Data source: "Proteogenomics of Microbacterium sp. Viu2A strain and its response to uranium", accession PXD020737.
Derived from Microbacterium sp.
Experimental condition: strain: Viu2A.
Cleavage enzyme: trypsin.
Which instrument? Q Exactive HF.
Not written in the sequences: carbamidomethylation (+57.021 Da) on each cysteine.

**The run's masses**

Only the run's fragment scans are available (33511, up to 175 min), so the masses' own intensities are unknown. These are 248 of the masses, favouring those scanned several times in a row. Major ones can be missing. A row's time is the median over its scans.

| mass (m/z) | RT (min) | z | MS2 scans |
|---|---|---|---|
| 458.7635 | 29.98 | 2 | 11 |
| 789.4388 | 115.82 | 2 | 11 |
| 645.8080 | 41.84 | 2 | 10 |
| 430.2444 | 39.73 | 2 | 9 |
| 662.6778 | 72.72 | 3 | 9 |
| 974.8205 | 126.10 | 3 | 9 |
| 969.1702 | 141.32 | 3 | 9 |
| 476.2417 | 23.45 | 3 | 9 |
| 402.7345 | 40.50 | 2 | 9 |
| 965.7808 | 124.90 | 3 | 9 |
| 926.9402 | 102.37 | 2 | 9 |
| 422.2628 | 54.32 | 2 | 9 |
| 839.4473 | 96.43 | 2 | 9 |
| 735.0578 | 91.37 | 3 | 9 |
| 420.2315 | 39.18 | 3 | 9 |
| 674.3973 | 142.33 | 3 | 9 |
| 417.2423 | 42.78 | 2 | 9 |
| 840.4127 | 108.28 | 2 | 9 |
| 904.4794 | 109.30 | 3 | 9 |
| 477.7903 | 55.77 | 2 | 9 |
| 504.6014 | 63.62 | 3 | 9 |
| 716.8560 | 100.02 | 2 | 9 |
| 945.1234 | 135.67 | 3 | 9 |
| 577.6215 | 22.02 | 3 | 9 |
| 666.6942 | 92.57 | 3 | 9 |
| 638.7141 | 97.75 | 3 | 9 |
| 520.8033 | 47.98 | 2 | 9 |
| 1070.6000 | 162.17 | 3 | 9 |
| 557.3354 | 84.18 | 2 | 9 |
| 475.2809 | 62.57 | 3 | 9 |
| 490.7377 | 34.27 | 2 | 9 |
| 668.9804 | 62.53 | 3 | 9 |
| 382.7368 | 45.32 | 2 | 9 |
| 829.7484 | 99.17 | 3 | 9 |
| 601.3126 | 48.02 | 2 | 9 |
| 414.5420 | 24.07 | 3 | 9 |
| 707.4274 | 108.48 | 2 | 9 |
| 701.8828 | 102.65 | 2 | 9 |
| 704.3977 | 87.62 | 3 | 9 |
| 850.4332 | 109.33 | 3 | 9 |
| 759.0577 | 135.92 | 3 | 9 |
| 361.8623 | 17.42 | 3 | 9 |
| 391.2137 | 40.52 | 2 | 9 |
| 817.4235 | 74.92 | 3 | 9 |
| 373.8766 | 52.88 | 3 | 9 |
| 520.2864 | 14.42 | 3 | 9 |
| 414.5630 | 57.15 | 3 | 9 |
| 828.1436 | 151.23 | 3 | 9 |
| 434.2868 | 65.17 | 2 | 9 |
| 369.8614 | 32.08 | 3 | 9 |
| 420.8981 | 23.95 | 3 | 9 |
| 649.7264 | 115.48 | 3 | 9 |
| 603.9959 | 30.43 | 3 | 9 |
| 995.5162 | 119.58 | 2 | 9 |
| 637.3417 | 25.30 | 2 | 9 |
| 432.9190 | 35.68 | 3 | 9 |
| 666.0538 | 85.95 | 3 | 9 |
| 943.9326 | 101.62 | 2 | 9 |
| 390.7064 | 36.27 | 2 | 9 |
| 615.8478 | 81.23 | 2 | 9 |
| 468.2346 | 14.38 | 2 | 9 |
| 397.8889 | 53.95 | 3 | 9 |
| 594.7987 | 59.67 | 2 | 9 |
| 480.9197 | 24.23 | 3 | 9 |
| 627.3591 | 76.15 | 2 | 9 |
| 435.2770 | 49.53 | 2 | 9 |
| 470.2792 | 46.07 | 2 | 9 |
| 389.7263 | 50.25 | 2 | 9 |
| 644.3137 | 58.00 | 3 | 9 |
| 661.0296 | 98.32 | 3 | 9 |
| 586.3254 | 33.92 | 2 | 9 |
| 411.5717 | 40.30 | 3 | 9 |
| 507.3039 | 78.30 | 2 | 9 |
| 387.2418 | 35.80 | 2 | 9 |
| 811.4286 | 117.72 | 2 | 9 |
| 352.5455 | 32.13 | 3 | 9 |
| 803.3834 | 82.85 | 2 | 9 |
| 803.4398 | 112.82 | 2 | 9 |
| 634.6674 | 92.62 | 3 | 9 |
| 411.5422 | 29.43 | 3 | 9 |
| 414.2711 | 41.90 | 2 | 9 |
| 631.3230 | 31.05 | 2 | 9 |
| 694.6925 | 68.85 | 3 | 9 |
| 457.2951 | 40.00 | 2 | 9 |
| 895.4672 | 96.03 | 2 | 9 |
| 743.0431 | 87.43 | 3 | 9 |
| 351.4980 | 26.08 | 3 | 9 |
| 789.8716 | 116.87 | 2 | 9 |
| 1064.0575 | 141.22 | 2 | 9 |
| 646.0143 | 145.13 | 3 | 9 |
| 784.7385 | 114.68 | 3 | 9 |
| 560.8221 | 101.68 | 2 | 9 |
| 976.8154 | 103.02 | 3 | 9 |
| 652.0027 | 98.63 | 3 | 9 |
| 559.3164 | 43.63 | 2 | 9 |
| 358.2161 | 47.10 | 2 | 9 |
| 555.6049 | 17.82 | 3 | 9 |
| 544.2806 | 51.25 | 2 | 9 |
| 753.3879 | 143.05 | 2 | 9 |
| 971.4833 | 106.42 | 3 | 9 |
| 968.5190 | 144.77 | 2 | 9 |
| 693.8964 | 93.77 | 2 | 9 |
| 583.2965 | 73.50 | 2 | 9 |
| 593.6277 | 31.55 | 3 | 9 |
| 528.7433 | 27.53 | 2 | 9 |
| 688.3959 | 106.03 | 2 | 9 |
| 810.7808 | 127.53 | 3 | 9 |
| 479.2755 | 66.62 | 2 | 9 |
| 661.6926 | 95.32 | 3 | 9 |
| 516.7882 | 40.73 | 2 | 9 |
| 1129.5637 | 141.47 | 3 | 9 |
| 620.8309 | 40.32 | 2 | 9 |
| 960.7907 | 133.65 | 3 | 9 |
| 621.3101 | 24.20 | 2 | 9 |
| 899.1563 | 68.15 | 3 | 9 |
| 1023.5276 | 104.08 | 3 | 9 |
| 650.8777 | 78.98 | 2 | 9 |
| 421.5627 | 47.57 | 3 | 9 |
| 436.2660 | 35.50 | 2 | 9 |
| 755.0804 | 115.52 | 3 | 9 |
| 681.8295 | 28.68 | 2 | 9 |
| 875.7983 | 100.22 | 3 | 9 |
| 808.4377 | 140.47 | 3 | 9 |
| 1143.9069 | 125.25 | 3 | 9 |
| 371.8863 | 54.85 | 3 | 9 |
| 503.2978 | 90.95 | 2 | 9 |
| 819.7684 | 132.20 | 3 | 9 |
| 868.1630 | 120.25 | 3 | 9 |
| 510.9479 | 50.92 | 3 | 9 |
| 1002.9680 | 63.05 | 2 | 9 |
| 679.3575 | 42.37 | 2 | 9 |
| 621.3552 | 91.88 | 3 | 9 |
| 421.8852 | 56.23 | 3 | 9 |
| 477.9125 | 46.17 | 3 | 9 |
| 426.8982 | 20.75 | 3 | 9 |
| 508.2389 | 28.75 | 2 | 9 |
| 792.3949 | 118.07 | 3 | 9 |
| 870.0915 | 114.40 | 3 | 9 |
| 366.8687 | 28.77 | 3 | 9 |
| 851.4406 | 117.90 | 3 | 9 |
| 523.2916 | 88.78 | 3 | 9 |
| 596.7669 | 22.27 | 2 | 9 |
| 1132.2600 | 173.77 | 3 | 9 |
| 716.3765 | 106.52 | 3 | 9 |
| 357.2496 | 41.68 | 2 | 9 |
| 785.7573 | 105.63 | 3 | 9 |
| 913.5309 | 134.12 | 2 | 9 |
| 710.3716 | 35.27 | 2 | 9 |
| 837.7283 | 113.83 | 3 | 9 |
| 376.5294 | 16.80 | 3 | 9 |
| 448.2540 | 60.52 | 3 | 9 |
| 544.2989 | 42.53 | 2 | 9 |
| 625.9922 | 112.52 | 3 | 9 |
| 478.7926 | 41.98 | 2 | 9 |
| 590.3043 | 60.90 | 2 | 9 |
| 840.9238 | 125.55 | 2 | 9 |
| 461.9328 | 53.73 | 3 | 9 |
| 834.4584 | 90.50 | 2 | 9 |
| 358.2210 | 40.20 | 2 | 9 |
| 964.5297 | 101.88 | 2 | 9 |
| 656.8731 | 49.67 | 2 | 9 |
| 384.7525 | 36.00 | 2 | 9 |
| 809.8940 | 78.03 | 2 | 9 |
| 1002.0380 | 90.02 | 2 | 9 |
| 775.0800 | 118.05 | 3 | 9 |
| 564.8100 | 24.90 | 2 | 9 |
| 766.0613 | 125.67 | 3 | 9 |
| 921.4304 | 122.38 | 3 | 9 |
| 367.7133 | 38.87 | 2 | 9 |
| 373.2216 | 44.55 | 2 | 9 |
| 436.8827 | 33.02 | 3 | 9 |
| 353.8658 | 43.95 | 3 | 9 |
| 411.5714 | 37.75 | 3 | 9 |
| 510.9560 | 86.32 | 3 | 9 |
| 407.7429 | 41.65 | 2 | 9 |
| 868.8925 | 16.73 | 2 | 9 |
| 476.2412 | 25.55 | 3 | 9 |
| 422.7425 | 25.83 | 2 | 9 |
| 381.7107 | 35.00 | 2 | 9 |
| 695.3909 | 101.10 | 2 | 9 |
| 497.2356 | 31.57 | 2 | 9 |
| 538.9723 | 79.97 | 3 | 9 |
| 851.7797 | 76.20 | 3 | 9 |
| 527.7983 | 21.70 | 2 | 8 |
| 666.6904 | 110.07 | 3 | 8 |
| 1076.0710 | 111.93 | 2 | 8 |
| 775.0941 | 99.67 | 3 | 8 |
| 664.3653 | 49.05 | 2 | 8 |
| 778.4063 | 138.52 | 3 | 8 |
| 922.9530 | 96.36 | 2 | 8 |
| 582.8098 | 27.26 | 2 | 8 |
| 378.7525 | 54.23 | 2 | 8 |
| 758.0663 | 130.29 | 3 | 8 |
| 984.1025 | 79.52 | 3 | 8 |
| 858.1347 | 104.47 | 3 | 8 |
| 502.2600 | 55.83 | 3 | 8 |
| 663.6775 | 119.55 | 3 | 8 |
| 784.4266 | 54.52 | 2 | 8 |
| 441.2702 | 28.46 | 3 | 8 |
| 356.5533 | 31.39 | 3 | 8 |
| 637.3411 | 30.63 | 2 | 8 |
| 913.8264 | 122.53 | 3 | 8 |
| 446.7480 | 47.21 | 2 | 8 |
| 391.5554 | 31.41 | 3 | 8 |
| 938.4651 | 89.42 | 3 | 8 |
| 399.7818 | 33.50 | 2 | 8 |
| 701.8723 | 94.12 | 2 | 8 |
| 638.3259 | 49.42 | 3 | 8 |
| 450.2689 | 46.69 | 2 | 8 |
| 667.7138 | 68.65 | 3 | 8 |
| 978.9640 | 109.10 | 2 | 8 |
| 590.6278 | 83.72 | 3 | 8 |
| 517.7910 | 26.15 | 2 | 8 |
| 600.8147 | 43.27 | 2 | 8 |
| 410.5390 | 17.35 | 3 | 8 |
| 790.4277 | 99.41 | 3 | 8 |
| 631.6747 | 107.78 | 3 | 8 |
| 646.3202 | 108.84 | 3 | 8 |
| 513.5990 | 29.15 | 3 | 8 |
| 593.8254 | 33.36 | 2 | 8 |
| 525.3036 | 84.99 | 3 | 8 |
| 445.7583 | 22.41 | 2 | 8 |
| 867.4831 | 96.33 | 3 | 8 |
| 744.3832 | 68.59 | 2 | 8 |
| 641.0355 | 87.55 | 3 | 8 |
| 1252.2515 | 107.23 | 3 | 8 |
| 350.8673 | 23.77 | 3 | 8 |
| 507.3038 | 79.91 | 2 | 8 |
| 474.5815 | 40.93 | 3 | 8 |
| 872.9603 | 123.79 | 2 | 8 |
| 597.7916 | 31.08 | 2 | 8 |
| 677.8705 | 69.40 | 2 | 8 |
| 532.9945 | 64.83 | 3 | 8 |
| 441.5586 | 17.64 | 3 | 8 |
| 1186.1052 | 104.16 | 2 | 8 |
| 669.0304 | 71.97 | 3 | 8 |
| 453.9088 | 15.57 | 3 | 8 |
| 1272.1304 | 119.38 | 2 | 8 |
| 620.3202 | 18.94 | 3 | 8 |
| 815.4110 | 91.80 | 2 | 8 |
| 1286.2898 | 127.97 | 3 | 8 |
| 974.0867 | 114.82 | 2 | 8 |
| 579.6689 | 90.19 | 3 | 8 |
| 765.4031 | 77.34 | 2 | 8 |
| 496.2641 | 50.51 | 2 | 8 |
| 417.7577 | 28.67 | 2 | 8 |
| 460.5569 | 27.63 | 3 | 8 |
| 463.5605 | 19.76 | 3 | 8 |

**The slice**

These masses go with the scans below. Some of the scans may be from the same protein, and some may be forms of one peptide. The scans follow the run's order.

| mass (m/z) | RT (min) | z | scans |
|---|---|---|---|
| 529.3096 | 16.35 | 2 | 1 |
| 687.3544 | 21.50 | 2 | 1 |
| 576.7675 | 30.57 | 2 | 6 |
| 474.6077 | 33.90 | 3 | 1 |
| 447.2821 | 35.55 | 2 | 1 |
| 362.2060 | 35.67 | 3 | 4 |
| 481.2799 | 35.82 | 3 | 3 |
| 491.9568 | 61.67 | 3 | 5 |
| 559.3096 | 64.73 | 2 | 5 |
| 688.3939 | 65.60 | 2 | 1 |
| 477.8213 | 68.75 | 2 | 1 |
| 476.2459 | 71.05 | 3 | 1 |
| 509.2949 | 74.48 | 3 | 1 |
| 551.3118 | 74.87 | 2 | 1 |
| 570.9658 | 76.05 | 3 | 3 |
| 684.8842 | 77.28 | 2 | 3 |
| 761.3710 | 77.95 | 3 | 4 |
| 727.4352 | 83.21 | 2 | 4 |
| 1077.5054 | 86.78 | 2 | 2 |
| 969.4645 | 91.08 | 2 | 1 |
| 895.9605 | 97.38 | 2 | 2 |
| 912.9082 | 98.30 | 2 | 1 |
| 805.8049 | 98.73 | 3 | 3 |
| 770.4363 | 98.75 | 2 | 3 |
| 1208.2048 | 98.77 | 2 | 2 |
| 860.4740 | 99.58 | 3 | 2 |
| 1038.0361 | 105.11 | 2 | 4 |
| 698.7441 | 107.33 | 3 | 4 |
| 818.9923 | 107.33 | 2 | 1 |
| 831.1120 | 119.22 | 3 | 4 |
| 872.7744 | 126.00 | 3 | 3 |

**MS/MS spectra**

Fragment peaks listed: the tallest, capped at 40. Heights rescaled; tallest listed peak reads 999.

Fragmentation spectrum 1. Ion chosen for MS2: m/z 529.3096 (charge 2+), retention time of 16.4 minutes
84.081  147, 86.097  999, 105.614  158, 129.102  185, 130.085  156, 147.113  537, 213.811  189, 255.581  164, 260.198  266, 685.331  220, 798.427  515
Annotation: immonium K-NH3 = 84.08; immonium L/I = 86.10; y(1)-H2O = 129.10; y(1)-NH3 = 130.09; y(1) = 147.11; y(2) = 260.20; b(6) = 685.33; b(7) = 798.43
Potential peptides:
1. RNQANTILK: 90%
Protein: Translation initiation factor IF-3 (infC, A0AAD3X251, Microbacterium maritypicum)

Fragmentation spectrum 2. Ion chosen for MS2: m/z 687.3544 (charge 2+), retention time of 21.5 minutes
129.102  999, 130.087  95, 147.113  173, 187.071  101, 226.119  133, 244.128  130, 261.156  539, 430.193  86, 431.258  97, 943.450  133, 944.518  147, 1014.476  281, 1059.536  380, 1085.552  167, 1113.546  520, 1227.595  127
Annotation: y(1)-H2O = 129.10; y(1)-NH3 = 130.09; y(1) = 147.11; b(2) = 187.07; y(2)-NH3 = 244.13; y(2) = 261.16; b(4) = 430.19; y(4) = 431.26; b(8) = 943.45; y(8) = 944.52; b(9) = 1014.48; y(9) = 1059.54; a(10) = 1085.55; b(10) = 1113.55; b(11) = 1227.60
Potential peptides:
1. GEKDELRDAVNK: 99%
Protein: Basic amino acid ABC transporter substrate-binding protein (F6W70_13265, A0AAD3X2S9, Microbacterium maritypicum)

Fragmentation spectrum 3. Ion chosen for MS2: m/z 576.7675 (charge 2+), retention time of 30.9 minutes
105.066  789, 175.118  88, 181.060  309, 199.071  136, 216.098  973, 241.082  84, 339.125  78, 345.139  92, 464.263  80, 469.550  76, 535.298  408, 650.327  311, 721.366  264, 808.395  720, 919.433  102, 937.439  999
Annotation: y(1) = 175.12; b(2)-NH3 = 199.07; b(2) = 216.10; b(3) = 345.14; y(4) = 464.26; y(5) = 535.30; y(6) = 650.33; y(7) = 721.37; y(8) = 808.40; y(9)-H2O = 919.43; y(9) = 937.44
Potential peptides:
1. SQESADAFAAR: 99%
Protein: Gfo/Idh/MocA family oxidoreductase (NMQ05_12830, A0ACD4B366, Microbacterium maritypicum)

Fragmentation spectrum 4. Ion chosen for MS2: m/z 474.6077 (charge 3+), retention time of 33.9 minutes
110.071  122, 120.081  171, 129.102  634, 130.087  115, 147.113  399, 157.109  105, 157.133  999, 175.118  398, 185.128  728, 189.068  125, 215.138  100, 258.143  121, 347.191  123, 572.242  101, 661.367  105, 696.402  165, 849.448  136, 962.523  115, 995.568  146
Annotation: immonium H = 110.07; y(1)-H2O = 129.10; y(1)-NH3 = 130.09; y(1) = 147.11; a(2) = 157.13; b(2) = 185.13; y(2)-H2O = 258.14; y(3) = 347.19; y(6) = 696.40; y(9) = 995.57
Potential peptides:
1. LALENGKHVLAEK: 99%
Protein: Gfo/Idh/MocA family oxidoreductase (NMQ05_12830, A0ACD4B366, Microbacterium maritypicum)

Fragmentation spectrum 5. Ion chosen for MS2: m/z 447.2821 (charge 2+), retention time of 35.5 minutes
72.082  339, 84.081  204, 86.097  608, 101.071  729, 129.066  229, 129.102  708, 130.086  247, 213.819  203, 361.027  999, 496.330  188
Annotation: immonium V = 72.08; immonium K-NH3 = 84.08; immonium L/I = 86.10; a(2) = 101.07; b(2) = 129.07; y(1)-H2O = 129.10; y(1)-NH3 = 130.09; y(4) = 496.33
Potential peptides:
1. GAGVLHIVK: 90%
Protein: phosphoenolpyruvate--glycerone phosphotransferase (dhaK, A0AAJ6AQX5, Microbacterium maritypicum)

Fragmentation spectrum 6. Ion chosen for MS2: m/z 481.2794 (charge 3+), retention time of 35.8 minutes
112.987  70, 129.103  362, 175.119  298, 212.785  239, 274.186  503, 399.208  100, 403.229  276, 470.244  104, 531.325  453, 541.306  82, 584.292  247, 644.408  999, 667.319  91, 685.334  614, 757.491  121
Relative to scan 1, this peptide measures about 384.21 Da heavier. Shared peaks include that scan's b(6). Shifted by that mass: that scan's y(1) to 531.33 (y(4) here), y(2) to 644.41 (y(5) here).
Annotation: y(1) = 175.12; y(2) = 274.19; b(3) = 399.21; y(3) = 403.23; b(4) = 470.24; y(4) = 531.33; b(5) = 584.29; y(5) = 644.41; b(6)-H2O = 667.32; b(6) = 685.33; y(6) = 757.49
Potential peptides:
1. RNQANTILKEVR: 99%
Protein: Translation initiation factor IF-3 (infC, A0AAD3X251, Microbacterium maritypicum)

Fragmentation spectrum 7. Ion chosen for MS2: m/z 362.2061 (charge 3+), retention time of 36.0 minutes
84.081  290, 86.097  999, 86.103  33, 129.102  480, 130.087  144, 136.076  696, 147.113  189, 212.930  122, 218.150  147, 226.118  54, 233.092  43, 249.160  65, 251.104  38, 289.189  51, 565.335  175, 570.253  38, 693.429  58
Annotation: immonium K-NH3 = 84.08; immonium L/I = 86.10; y(1)-H2O = 129.10; y(1)-NH3 = 130.09; immonium Y = 136.08; y(1) = 147.11; y(2) = 218.15; a(2) = 249.16; y(3) = 289.19; y(5) = 565.34; internal YDKY = 570.25; y(6) = 693.43
Potential peptides:
1. IYDKYLAAK: 99%
Protein: Basic amino acid ABC transporter substrate-binding protein (F6W70_13265, A0AAD3X2S9, Microbacterium maritypicum)

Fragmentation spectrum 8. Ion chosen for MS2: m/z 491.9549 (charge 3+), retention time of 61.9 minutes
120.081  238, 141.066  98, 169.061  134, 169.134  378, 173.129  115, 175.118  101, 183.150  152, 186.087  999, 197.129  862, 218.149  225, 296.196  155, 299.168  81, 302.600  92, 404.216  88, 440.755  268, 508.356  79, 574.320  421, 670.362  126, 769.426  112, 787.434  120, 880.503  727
Annotation: b(2)-NH3 = 169.06; internal PV-CO = 169.13; y(1) = 175.12; b(2) = 186.09; internal PV = 197.13; internal PVV = 296.20; b(3) = 299.17; y(8)(2+) = 440.76; y(6) = 670.36; y(8) = 880.50
Potential peptides:
1. ANLPVVPIGHVTTR: 90%
Protein: Homoserine dehydrogenase (F6W70_06435, A0AAD3ZZJ3, Microbacterium maritypicum)

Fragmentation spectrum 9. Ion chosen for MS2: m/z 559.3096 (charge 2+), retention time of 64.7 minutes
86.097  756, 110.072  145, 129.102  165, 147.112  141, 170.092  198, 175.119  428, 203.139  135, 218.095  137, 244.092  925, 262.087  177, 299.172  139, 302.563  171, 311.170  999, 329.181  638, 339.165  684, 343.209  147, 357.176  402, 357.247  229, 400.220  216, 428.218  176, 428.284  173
Annotation: immonium L/I = 86.10; y(1)-H2O = 129.10; y(1) = 147.11; b(2) = 262.09; y(3) = 357.25; y(4) = 428.28
Potential peptides:
1. NM[+15.9949]VMVVAPLK: 55%
2. NMVM[+15.9949]VVAPLK: 35%
Localization is not certain.
Protein: Translation initiation factor IF-3 (infC, A0AAD3X251, Microbacterium maritypicum)

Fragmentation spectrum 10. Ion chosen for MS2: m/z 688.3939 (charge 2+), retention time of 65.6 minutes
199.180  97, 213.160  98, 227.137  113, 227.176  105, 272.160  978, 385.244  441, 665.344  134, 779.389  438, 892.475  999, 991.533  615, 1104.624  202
Annotation: internal IL-CO = 199.18; internal LV = 213.16; internal IL = 227.18; b(3) = 272.16; b(4) = 385.24; y(7) = 665.34; y(8) = 779.39; y(9) = 892.48; y(10) = 991.53; y(11) = 1104.62
Potential peptides:
1. SAILVINSGSSSLK: 90%
Protein: Acetate kinase (ackA, A0AAJ5V9T1, Microbacterium maritypicum)

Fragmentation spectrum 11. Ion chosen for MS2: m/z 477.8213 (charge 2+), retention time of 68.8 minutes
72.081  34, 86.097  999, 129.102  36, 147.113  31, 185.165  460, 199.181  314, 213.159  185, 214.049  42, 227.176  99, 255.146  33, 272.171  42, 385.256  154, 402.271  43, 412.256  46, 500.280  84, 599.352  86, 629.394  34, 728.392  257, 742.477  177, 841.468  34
Annotation: immonium V = 72.08; immonium L/I = 86.10; y(1)-H2O = 129.10; y(1) = 147.11; a(2) = 185.17; b(2) = 213.16; y(4) = 402.27; internal LVQA = 412.26; y(6) = 629.39; y(7) = 742.48
Potential peptides:
1. IVLVQALAK: 99%
Protein: 16S rRNA (Uracil(1498)-N(3))-methyltransferase (NMQ05_07870, A0ACD4BAR1, Microbacterium maritypicum)
Apparently also in the isolation window: IIEVDLPR, 2+, precursor 477.78. Ions: b(2) = 227.18; y(2) = 272.17; y(3) = 385.26; y(4) = 500.28; y(5) = 599.35; y(6) = 728.39

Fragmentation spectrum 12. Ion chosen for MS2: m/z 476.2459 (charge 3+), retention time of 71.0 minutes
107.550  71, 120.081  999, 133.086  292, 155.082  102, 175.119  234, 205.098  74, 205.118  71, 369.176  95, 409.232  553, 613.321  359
Annotation: immonium F = 120.08; internal GP = 155.08; y(1) = 175.12; b(2) = 205.10; y(3)(2+) = 205.12; internal PGVD = 369.18; y(3) = 409.23; y(5) = 613.32
Potential peptides:
1. FGPGVDAGLGFPHR: 90%
Protein: Glycosyltransferase family 2 protein (F6W70_10875, A0AAD3ZXZ9, Microbacterium maritypicum)

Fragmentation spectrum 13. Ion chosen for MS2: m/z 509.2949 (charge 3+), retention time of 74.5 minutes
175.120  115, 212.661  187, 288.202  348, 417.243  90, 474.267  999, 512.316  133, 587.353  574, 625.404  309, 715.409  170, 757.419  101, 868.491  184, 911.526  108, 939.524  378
Annotation: y(1) = 175.12; y(2) = 288.20; y(3) = 417.24; y(4) = 474.27; b(4) = 512.32; y(5) = 587.35; b(5) = 625.40; y(7) = 715.41; b(8) = 868.49; a(9) = 911.53; b(9) = 939.52
Potential peptides:
1. IRELIADGALGEIR: 99%
Protein: Gfo/Idh/MocA family oxidoreductase (NMQ05_12830, A0ACD4B366, Microbacterium maritypicum)

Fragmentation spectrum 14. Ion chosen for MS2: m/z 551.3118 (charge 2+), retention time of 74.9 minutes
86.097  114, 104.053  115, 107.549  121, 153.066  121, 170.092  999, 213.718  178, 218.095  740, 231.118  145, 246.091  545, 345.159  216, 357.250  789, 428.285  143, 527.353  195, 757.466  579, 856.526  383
Annotation: immonium L/I = 86.10; immonium M = 104.05; a(2) = 218.10; internal MV = 231.12; b(2) = 246.09; b(3) = 345.16; y(3) = 357.25; y(4) = 428.29; y(5) = 527.35; y(7) = 757.47; y(8) = 856.53
Potential peptides:
1. NMVMVVAPLK: 99%
Protein: Translation initiation factor IF-3 (infC, A0AAD3X251, Microbacterium maritypicum)

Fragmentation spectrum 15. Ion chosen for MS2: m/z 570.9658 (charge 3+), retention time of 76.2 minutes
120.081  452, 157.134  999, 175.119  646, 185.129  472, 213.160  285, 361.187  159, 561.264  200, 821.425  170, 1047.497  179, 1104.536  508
Annotation: immonium F = 120.08; a(2) = 157.13; y(1) = 175.12; b(2) = 185.13; y(3) = 361.19; y(5) = 561.26; y(10) = 1104.54
Potential peptides:
1. ALLATHGPELFEAADR: 90%
Protein: Homoserine dehydrogenase (F6W70_06435, A0AAD3ZZJ3, Microbacterium maritypicum)

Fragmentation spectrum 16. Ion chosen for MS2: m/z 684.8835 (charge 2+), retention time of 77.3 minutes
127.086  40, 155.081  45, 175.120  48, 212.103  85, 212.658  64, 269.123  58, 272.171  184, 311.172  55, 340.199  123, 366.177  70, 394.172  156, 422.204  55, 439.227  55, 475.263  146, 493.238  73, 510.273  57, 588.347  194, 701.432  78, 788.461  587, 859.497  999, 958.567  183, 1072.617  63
Annotation: internal GP-CO = 127.09; internal GP = 155.08; y(1) = 175.12; internal PN = 212.10; internal GPN = 269.12; internal PNV = 311.17; b(5)-NH3 = 394.17; y(5) = 475.26; b(6)-NH3 = 493.24; b(6) = 510.27; y(6) = 588.35; y(7) = 701.43; y(8) = 788.46; y(9) = 859.50; y(10) = 958.57; y(11) = 1072.62
Potential peptides:
1. AAGPNVASIIGTAAR: 99%
Protein: Gfo/Idh/MocA family oxidoreductase (NMQ05_12830, A0ACD4B366, Microbacterium maritypicum)

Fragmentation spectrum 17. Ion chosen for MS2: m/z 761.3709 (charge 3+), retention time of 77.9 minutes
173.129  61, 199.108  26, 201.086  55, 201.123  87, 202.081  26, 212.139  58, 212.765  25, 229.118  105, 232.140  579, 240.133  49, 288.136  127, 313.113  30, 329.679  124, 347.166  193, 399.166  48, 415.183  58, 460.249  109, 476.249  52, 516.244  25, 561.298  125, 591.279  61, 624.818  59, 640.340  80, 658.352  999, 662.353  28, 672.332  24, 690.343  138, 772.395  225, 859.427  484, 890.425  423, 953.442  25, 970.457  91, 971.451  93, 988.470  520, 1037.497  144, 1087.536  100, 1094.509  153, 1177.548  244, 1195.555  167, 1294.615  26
Annotation: internal TV-CO = 173.13; internal PT = 199.11; internal AE = 201.09; internal TV = 201.12; internal SN = 202.08; internal VE = 229.12; y(2) = 232.14; y(6)(2+) = 329.68; y(3) = 347.17; internal AEDV = 415.18; y(4) = 460.25; b(4) = 476.25; y(5) = 561.30; b(5) = 591.28; y(6)-H2O = 640.34; y(6) = 658.35; a(6) = 662.35; b(6)-H2O = 672.33; b(6) = 690.34; y(7) = 772.40; y(8) = 859.43; b(8) = 890.43; y(9)-H2O = 970.46; y(9)-NH3 = 971.45; y(9) = 988.47; b(9) = 1037.50; y(10) = 1087.54; b(10) = 1094.51; b(11)-H2O = 1177.55; b(11) = 1195.56; b(12) = 1294.62
Potential peptides:
1. KFAEDVAEFGTVESNPTIDGR: 99%
Protein: Translation initiation factor IF-3 (infC, A0AAD3X251, Microbacterium maritypicum)

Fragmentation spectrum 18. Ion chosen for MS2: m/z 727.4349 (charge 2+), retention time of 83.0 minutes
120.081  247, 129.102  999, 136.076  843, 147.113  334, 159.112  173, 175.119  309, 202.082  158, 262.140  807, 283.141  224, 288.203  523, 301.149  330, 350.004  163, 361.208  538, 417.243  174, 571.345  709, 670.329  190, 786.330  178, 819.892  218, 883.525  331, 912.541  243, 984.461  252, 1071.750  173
Annotation: y(1)-H2O = 129.10; y(1) = 147.11; a(2) = 159.11; internal SN = 202.08; y(2) = 262.14; b(3)-H2O = 283.14; b(3) = 301.15; y(3) = 361.21; y(5) = 571.35; b(8) = 883.53; y(8) = 912.54
Potential peptides:
1. VSNIKDLLPIVDK: 99%
Protein: Chaperonin GroEL (groL, A0ACD4B3T3, Microbacterium maritypicum)

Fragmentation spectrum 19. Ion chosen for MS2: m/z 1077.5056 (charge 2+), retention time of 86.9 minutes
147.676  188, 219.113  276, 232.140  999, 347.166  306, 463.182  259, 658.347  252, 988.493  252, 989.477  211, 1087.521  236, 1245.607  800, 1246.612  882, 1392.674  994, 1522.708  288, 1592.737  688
Relative to scan 17, the neutral mass is about 128.09 Da lighter. Recurring here: scan 17's y(2), y(3), y(6) and y(10). Moved by the same mass: scan 17's b(5) to 463.18 (b(4) here).
Annotation: b(2) = 219.11; y(2) = 232.14; y(3) = 347.17; b(4) = 463.18; y(6) = 658.35; y(10) = 1087.52; y(12) = 1245.61; y(12) 13C = 1246.61; y(13) = 1392.67; y(15) = 1592.74
Potential peptides:
1. FAEDVAEFGTVESNPTIDGR: 90%
Protein: Translation initiation factor IF-3 (infC, A0AAD3X251, Microbacterium maritypicum)

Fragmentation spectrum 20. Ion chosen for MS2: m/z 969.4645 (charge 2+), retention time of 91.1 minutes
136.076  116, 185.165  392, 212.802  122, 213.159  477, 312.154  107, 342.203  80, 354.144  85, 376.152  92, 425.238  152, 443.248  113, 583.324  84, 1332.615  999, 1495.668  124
Annotation: immonium Y = 136.08; a(2) = 185.17; b(2) = 213.16; b(3) = 342.20; b(4)-H2O = 425.24; b(4) = 443.25; y(5) = 583.32; y(12) = 1332.62; y(13) = 1495.67
Potential peptides:
1. IVETYPTDESYGFAFAK: 90%
Protein: Basic amino acid ABC transporter substrate-binding protein (F6W70_13265, A0AAD3X2S9, Microbacterium maritypicum)

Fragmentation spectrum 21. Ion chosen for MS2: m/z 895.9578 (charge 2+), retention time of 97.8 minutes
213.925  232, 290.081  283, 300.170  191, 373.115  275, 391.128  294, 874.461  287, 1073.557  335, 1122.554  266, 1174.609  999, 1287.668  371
Annotation: b(2) = 290.08; b(3)-H2O = 373.12; b(3) = 391.13; y(8) = 874.46; y(10) = 1073.56; y(11) = 1174.61
Potential peptides:
1. CETLLTAQEASEILGR: 90%
Protein: Uncharacterized protein (F6W70_15820, A0AAD3X105, Microbacterium maritypicum)

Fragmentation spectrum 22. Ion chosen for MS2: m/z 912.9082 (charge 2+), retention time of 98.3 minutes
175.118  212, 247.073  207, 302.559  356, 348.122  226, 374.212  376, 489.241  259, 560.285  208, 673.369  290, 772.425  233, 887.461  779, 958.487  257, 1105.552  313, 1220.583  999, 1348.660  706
Annotation: y(1) = 175.12; b(2) = 247.07; b(3) = 348.12; y(3) = 374.21; y(4) = 489.24; y(5) = 560.29; y(6) = 673.37; y(7) = 772.43; y(8) = 887.46; y(9) = 958.49; y(10) = 1105.55; y(11) = 1220.58; y(13) = 1348.66
Potential peptides:
1. MDTEGADFADVLADAQR: 99%
Protein: Homoserine dehydrogenase (F6W70_06435, A0AAD3ZZJ3, Microbacterium maritypicum)

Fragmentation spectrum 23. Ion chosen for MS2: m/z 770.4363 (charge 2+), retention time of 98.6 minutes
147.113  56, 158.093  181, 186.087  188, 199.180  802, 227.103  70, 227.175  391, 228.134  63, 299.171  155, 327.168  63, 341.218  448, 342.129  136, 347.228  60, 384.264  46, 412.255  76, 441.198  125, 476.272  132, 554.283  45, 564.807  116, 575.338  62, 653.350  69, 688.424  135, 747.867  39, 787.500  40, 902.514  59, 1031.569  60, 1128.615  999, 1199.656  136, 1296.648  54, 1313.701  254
Annotation: y(1) = 147.11; internal NA-CO = 158.09; internal NA = 186.09; a(2) = 199.18; internal PE = 227.10; b(2) = 227.18; internal IN = 228.13; internal INA = 299.17; b(3) = 341.22; internal PED = 342.13; y(3) = 347.23; a(4) = 384.26; b(4) = 412.26; internal PEDV = 441.20; y(4) = 476.27; internal PEDVL = 554.28; y(10)(2+) = 564.81; y(5) = 575.34; internal PEDVLV = 653.35; y(6) = 688.42; y(7) = 787.50; y(8) = 902.51; y(9) = 1031.57; y(10) = 1128.62; y(11) = 1199.66; y(12)-NH3 = 1296.65; y(12) = 1313.70
Potential peptides:
1. LINAPEDVLVESLK: 99%
Protein: phosphoenolpyruvate--glycerone phosphotransferase (dhaK, A0AAJ6AQX5, Microbacterium maritypicum)

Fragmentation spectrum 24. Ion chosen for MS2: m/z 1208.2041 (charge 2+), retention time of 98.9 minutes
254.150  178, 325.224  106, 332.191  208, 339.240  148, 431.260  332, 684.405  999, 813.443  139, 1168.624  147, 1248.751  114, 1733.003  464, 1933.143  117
Annotation: internal PGV = 254.15; y(3) = 332.19; internal PLK = 339.24; y(4) = 431.26; y(7) = 684.41; y(8) = 813.44; y(12) = 1168.62
Potential peptides:
1. VAIEAPLKQIALNAGLEPGVVANK: 60%
Protein: Chaperonin GroEL (groL, A0ACD4B3T3, Microbacterium maritypicum), if the peptide is right

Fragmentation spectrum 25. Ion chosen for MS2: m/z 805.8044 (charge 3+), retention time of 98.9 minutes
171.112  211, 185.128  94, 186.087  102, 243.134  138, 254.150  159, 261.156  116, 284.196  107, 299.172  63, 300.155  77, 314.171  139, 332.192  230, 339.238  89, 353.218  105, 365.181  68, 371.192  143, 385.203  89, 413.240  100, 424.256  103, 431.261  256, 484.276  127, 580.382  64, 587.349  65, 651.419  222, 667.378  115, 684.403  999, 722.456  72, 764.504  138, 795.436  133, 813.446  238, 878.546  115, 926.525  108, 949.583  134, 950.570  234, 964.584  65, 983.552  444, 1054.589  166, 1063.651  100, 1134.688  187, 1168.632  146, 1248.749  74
Annotation: b(2) = 171.11; internal AI = 185.13; internal NA = 186.09; internal IE = 243.13; internal PGV = 254.15; y(2) = 261.16; b(3) = 284.20; internal ALN = 299.17; internal GLE = 300.16; internal AIE = 314.17; y(3) = 332.19; internal PLK = 339.24; internal PGVV = 353.22; internal AGLE = 371.19; b(4) = 413.24; internal PGVVA = 424.26; y(4) = 431.26; b(5) = 484.28; internal PLKQI = 580.38; y(6) = 587.35; internal PLKQIA = 651.42; y(7)-NH3 = 667.38; y(7) = 684.40; y(8)-H2O = 795.44; y(8) = 813.45; y(9) = 926.53; b(9) = 950.57; y(10) = 983.55; y(11) = 1054.59; b(10) = 1063.65; b(11) = 1134.69; y(12) = 1168.63
Potential peptides:
1. VAIEAPLKQIALNAGLEPGVVANK: 99%
Protein: Chaperonin GroEL (groL, A0ACD4B3T3, Microbacterium maritypicum)

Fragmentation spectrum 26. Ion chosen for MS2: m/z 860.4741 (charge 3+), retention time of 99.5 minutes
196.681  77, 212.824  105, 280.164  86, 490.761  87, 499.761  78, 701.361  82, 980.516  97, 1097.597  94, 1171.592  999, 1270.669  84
Annotation: b(10)-H2O(2+) = 490.76; b(10)(2+) = 499.76; b(7) = 701.36; b(10)-H2O = 980.52; b(11) = 1097.60; y(10) = 1171.59; y(11) = 1270.67
Potential peptides:
1. RISADASPVTVLVVPTDEELQIAR: 60%
Protein: Acetate kinase (ackA, A0AAJ5V9T1, Microbacterium maritypicum), if the peptide is right

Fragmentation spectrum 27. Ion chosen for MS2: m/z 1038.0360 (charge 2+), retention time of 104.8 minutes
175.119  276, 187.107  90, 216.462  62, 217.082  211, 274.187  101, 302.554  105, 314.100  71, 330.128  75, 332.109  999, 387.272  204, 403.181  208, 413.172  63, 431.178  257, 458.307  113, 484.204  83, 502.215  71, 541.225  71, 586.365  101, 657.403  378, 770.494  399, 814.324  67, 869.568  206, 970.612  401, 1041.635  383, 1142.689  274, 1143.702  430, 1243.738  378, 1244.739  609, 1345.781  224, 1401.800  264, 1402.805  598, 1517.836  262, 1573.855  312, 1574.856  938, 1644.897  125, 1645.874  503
Annotation: y(1) = 175.12; b(2) = 217.08; y(2) = 274.19; b(3)-H2O = 314.10; internal DDV = 330.13; b(3) = 332.11; y(3) = 387.27; a(4) = 403.18; b(4) = 431.18; y(4) = 458.31; b(5)-H2O = 484.20; b(5) = 502.22; b(6)-H2O = 541.23; y(5) = 586.37; y(6) = 657.40; y(7) = 770.49; b(9)-H2O = 814.32; y(9) = 970.61; y(10) = 1041.64; y(11) = 1142.69; y(12) = 1243.74; y(14) = 1401.80; y(16) = 1573.86; y(17) = 1644.90
Potential peptides:
1. TDDVAGDGTTTATVLAQALVR: 99%
Protein: Chaperonin GroEL (groL, A0ACD4B3T3, Microbacterium maritypicum)

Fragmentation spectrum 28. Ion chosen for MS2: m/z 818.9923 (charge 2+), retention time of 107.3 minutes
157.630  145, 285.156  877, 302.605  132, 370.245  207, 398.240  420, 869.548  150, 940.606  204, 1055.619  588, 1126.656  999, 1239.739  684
Annotation: b(3) = 285.16; a(4) = 370.25; b(4) = 398.24; y(8) = 869.55; y(10) = 1055.62; y(11) = 1126.66; y(12) = 1239.74
Potential peptides:
1. GLNILADAVKVTLGPR: 90%
Protein: Chaperonin GroEL (groL, A0ACD4B3T3, Microbacterium maritypicum)

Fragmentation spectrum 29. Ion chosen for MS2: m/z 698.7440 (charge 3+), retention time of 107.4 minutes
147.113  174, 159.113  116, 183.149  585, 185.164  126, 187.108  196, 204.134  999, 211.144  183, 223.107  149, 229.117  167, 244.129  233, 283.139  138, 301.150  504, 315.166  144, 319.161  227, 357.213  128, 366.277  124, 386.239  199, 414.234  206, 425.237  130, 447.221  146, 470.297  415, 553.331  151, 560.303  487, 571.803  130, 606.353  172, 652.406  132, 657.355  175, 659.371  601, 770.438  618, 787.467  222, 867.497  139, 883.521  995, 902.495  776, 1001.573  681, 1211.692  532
Relative to scan 18, the neutral mass is about 640.35 Da heavier. The peaks in common include that scan's b(3), b(8) and y(1). Shifted by that mass: scan 18's y(2) to 902.50 (y(8) here), y(3) to 1001.57 (y(9) here), y(5) to 1211.69 (y(11) here).
Annotation: y(1) = 147.11; a(2) = 159.11; internal LP-CO = 183.15; b(2) = 187.11; y(2) = 204.13; internal LP = 211.14; internal DL = 229.12; internal KD = 244.13; b(3)-H2O = 283.14; b(3) = 301.15; internal SNI = 315.17; y(3) = 319.16; internal IKD = 357.21; a(4) = 386.24; b(4) = 414.23; internal PIVD = 425.24; y(4) = 447.22; internal IKDL = 470.30; internal PIVDK = 553.33; y(5) = 560.30; y(11)(2+) = 606.35; internal PIVDKV = 652.41; b(6) = 657.36; y(6) = 659.37; b(7) = 770.44; y(7) = 787.47; b(8) = 883.52; y(8) = 902.50; y(9) = 1001.57; y(11) = 1211.69
Potential peptides:
1. VSNIKDLLPIVDKVIQDGK: 99%
Protein: Chaperonin GroEL (groL, A0ACD4B3T3, Microbacterium maritypicum)

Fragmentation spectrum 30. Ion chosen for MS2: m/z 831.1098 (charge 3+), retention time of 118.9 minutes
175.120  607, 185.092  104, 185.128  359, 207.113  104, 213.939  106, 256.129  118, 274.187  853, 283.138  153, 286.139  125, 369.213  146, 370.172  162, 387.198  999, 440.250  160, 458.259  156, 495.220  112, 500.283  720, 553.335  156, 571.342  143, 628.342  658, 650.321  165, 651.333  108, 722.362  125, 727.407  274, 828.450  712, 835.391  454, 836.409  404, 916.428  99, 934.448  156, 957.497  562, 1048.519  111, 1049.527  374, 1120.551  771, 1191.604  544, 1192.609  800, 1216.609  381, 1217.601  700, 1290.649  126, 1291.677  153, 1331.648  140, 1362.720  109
Annotation: no assignments
Potential peptides: not identified
A peptide near this m/z would explain some peaks: ALTTALVEAGTTAVAYETVQLPDR, 3+, precursor 830.77. Ions: y(1) = 175.12; b(2) = 185.13; y(3) = 387.20; b(5) = 458.26; y(4) = 500.28; b(6) = 571.34; y(5) = 628.34; y(6) = 727.41; y(8) = 957.50; y(10) = 1191.60

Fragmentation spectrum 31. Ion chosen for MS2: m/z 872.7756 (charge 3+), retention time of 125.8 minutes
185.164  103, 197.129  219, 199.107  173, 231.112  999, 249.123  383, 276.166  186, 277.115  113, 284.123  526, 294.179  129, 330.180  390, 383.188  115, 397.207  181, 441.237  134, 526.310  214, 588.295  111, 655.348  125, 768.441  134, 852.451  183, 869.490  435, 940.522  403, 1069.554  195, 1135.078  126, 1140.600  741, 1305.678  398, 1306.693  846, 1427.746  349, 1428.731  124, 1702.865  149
Annotation: internal VP = 197.13; b(2)-H2O = 231.11; b(2) = 249.12; y(2) = 276.17; b(3)-H2O = 330.18; y(4) = 526.31; y(5) = 655.35; y(6) = 768.44; y(7)-NH3 = 852.45; y(7) = 869.49; y(8) = 940.52; y(9) = 1069.55; y(22)(2+) = 1135.08; y(10) = 1140.60; y(13) = 1427.75
Potential peptides:
1. FTVPVGEDASSVTSVAEATIEHLTR: 90%
Protein: Uncharacterized protein (F6W70_15820, A0AAD3X105, Microbacterium maritypicum)

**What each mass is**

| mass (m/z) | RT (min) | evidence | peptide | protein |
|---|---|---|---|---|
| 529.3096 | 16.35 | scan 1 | RNQANTILK | infC |
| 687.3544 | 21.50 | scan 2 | GEKDELRDAVNK | Basic amino acid ABC transporter substrate-binding protein (A0AAD3X2S9) |
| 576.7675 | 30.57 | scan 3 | SQESADAFAAR | Gfo/Idh/MocA family oxidoreductase (A0ACD4B366) |
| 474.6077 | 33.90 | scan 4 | LALENGKHVLAEK | Gfo/Idh/MocA family oxidoreductase (A0ACD4B366) |
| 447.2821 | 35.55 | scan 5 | GAGVLHIVK | dhaK |
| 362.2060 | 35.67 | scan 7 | IYDKYLAAK | Basic amino acid ABC transporter substrate-binding protein (A0AAD3X2S9) |
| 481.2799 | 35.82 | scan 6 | RNQANTILKEVR | infC |
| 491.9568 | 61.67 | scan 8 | ANLPVVPIGHVTTR | Homoserine dehydrogenase (A0AAD3ZZJ3) |
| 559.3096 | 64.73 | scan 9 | NM[+15.9949]VMVVAPLK (site uncertain) | infC |
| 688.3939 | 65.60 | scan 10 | SAILVINSGSSSLK | ackA |
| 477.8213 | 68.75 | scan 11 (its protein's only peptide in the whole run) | IVLVQALAK | 16S rRNA (Uracil(1498)-N(3))-methyltransferase (A0ACD4BAR1) (rests on one peptide) |
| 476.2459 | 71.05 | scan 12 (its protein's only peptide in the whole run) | FGPGVDAGLGFPHR | Glycosyltransferase family 2 protein (A0AAD3ZXZ9) (rests on one peptide) |
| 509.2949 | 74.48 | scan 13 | IRELIADGALGEIR | Gfo/Idh/MocA family oxidoreductase (A0ACD4B366) |
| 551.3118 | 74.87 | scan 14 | NMVMVVAPLK | infC |
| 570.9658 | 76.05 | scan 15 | ALLATHGPELFEAADR | Homoserine dehydrogenase (A0AAD3ZZJ3) |
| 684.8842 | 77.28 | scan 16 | AAGPNVASIIGTAAR | Gfo/Idh/MocA family oxidoreductase (A0ACD4B366) |
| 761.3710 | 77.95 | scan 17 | KFAEDVAEFGTVESNPTIDGR | infC |
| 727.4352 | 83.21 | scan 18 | VSNIKDLLPIVDK | groL |
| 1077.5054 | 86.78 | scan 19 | FAEDVAEFGTVESNPTIDGR | infC |
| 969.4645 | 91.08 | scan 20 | IVETYPTDESYGFAFAK | Basic amino acid ABC transporter substrate-binding protein (A0AAD3X2S9) |
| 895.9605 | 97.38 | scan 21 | CETLLTAQEASEILGR | Uncharacterized protein (A0AAD3X105) |
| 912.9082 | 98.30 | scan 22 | MDTEGADFADVLADAQR | Homoserine dehydrogenase (A0AAD3ZZJ3) |
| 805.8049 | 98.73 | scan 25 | VAIEAPLKQIALNAGLEPGVVANK | groL |
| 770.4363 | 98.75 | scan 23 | LINAPEDVLVESLK | dhaK |
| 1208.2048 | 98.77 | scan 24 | VAIEAPLKQIALNAGLEPGVVANK (uncertain) | groL, if the peptide is right |
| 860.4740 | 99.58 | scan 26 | RISADASPVTVLVVPTDEELQIAR (uncertain) | ackA, if the peptide is right |
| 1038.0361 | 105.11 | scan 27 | TDDVAGDGTTTATVLAQALVR | groL |
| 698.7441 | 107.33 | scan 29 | VSNIKDLLPIVDKVIQDGK | groL |
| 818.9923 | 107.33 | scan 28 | GLNILADAVKVTLGPR | groL |
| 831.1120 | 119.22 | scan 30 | unlabelled | - |
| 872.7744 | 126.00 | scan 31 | FTVPVGEDASSVTSVAEATIEHLTR | Uncharacterized protein (A0AAD3X105) |

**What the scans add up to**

- Scans 1, 6, 9, 14, 17 and 19: 5 peptides of Translation initiation factor IF-3 (infC, A0AAD3X251, Microbacterium maritypicum). These scans cover residues 77-88 and 138-168 of its 207 residues.
- Scans 2, 7 and 20: 3 peptides of Basic amino acid ABC transporter substrate-binding protein (F6W70_13265, A0AAD3X2S9, Microbacterium maritypicum). These scans cover residues 222-250 and 264-272 of its 272 residues.
- Scans 3, 4, 13 and 16: 4 peptides of Gfo/Idh/MocA family oxidoreductase (NMQ05_12830, A0ACD4B366, Microbacterium maritypicum). These scans cover residues 36-46, 83-95, 133-146 and 230-244 of its 328 residues.
- Scans 5 and 23: 2 peptides of phosphoenolpyruvate--glycerone phosphotransferase (dhaK, A0AAJ6AQX5, Microbacterium maritypicum). These scans cover residues 4-17 and 96-104 of its 330 residues.
- Scans 8, 15 and 22: 3 peptides of Homoserine dehydrogenase (F6W70_06435, A0AAD3ZZJ3, Microbacterium maritypicum). These scans cover residues 107-122, 170-186 and 339-352 of its 434 residues.
- Scans 18, 25, 27, 28 and 29: 5 peptides of Chaperonin GroEL (groL, A0ACD4B3T3, Microbacterium maritypicum). These scans cover residues 18-33, 80-100, 225-243 and 443-466 of its 539 residues. Scan 24 may belong here too.
- Scans 21 and 31: 2 peptides of Uncharacterized protein (F6W70_15820, A0AAD3X105, Microbacterium maritypicum). These scans cover residues 169-184 and 280-304 of its 310 residues.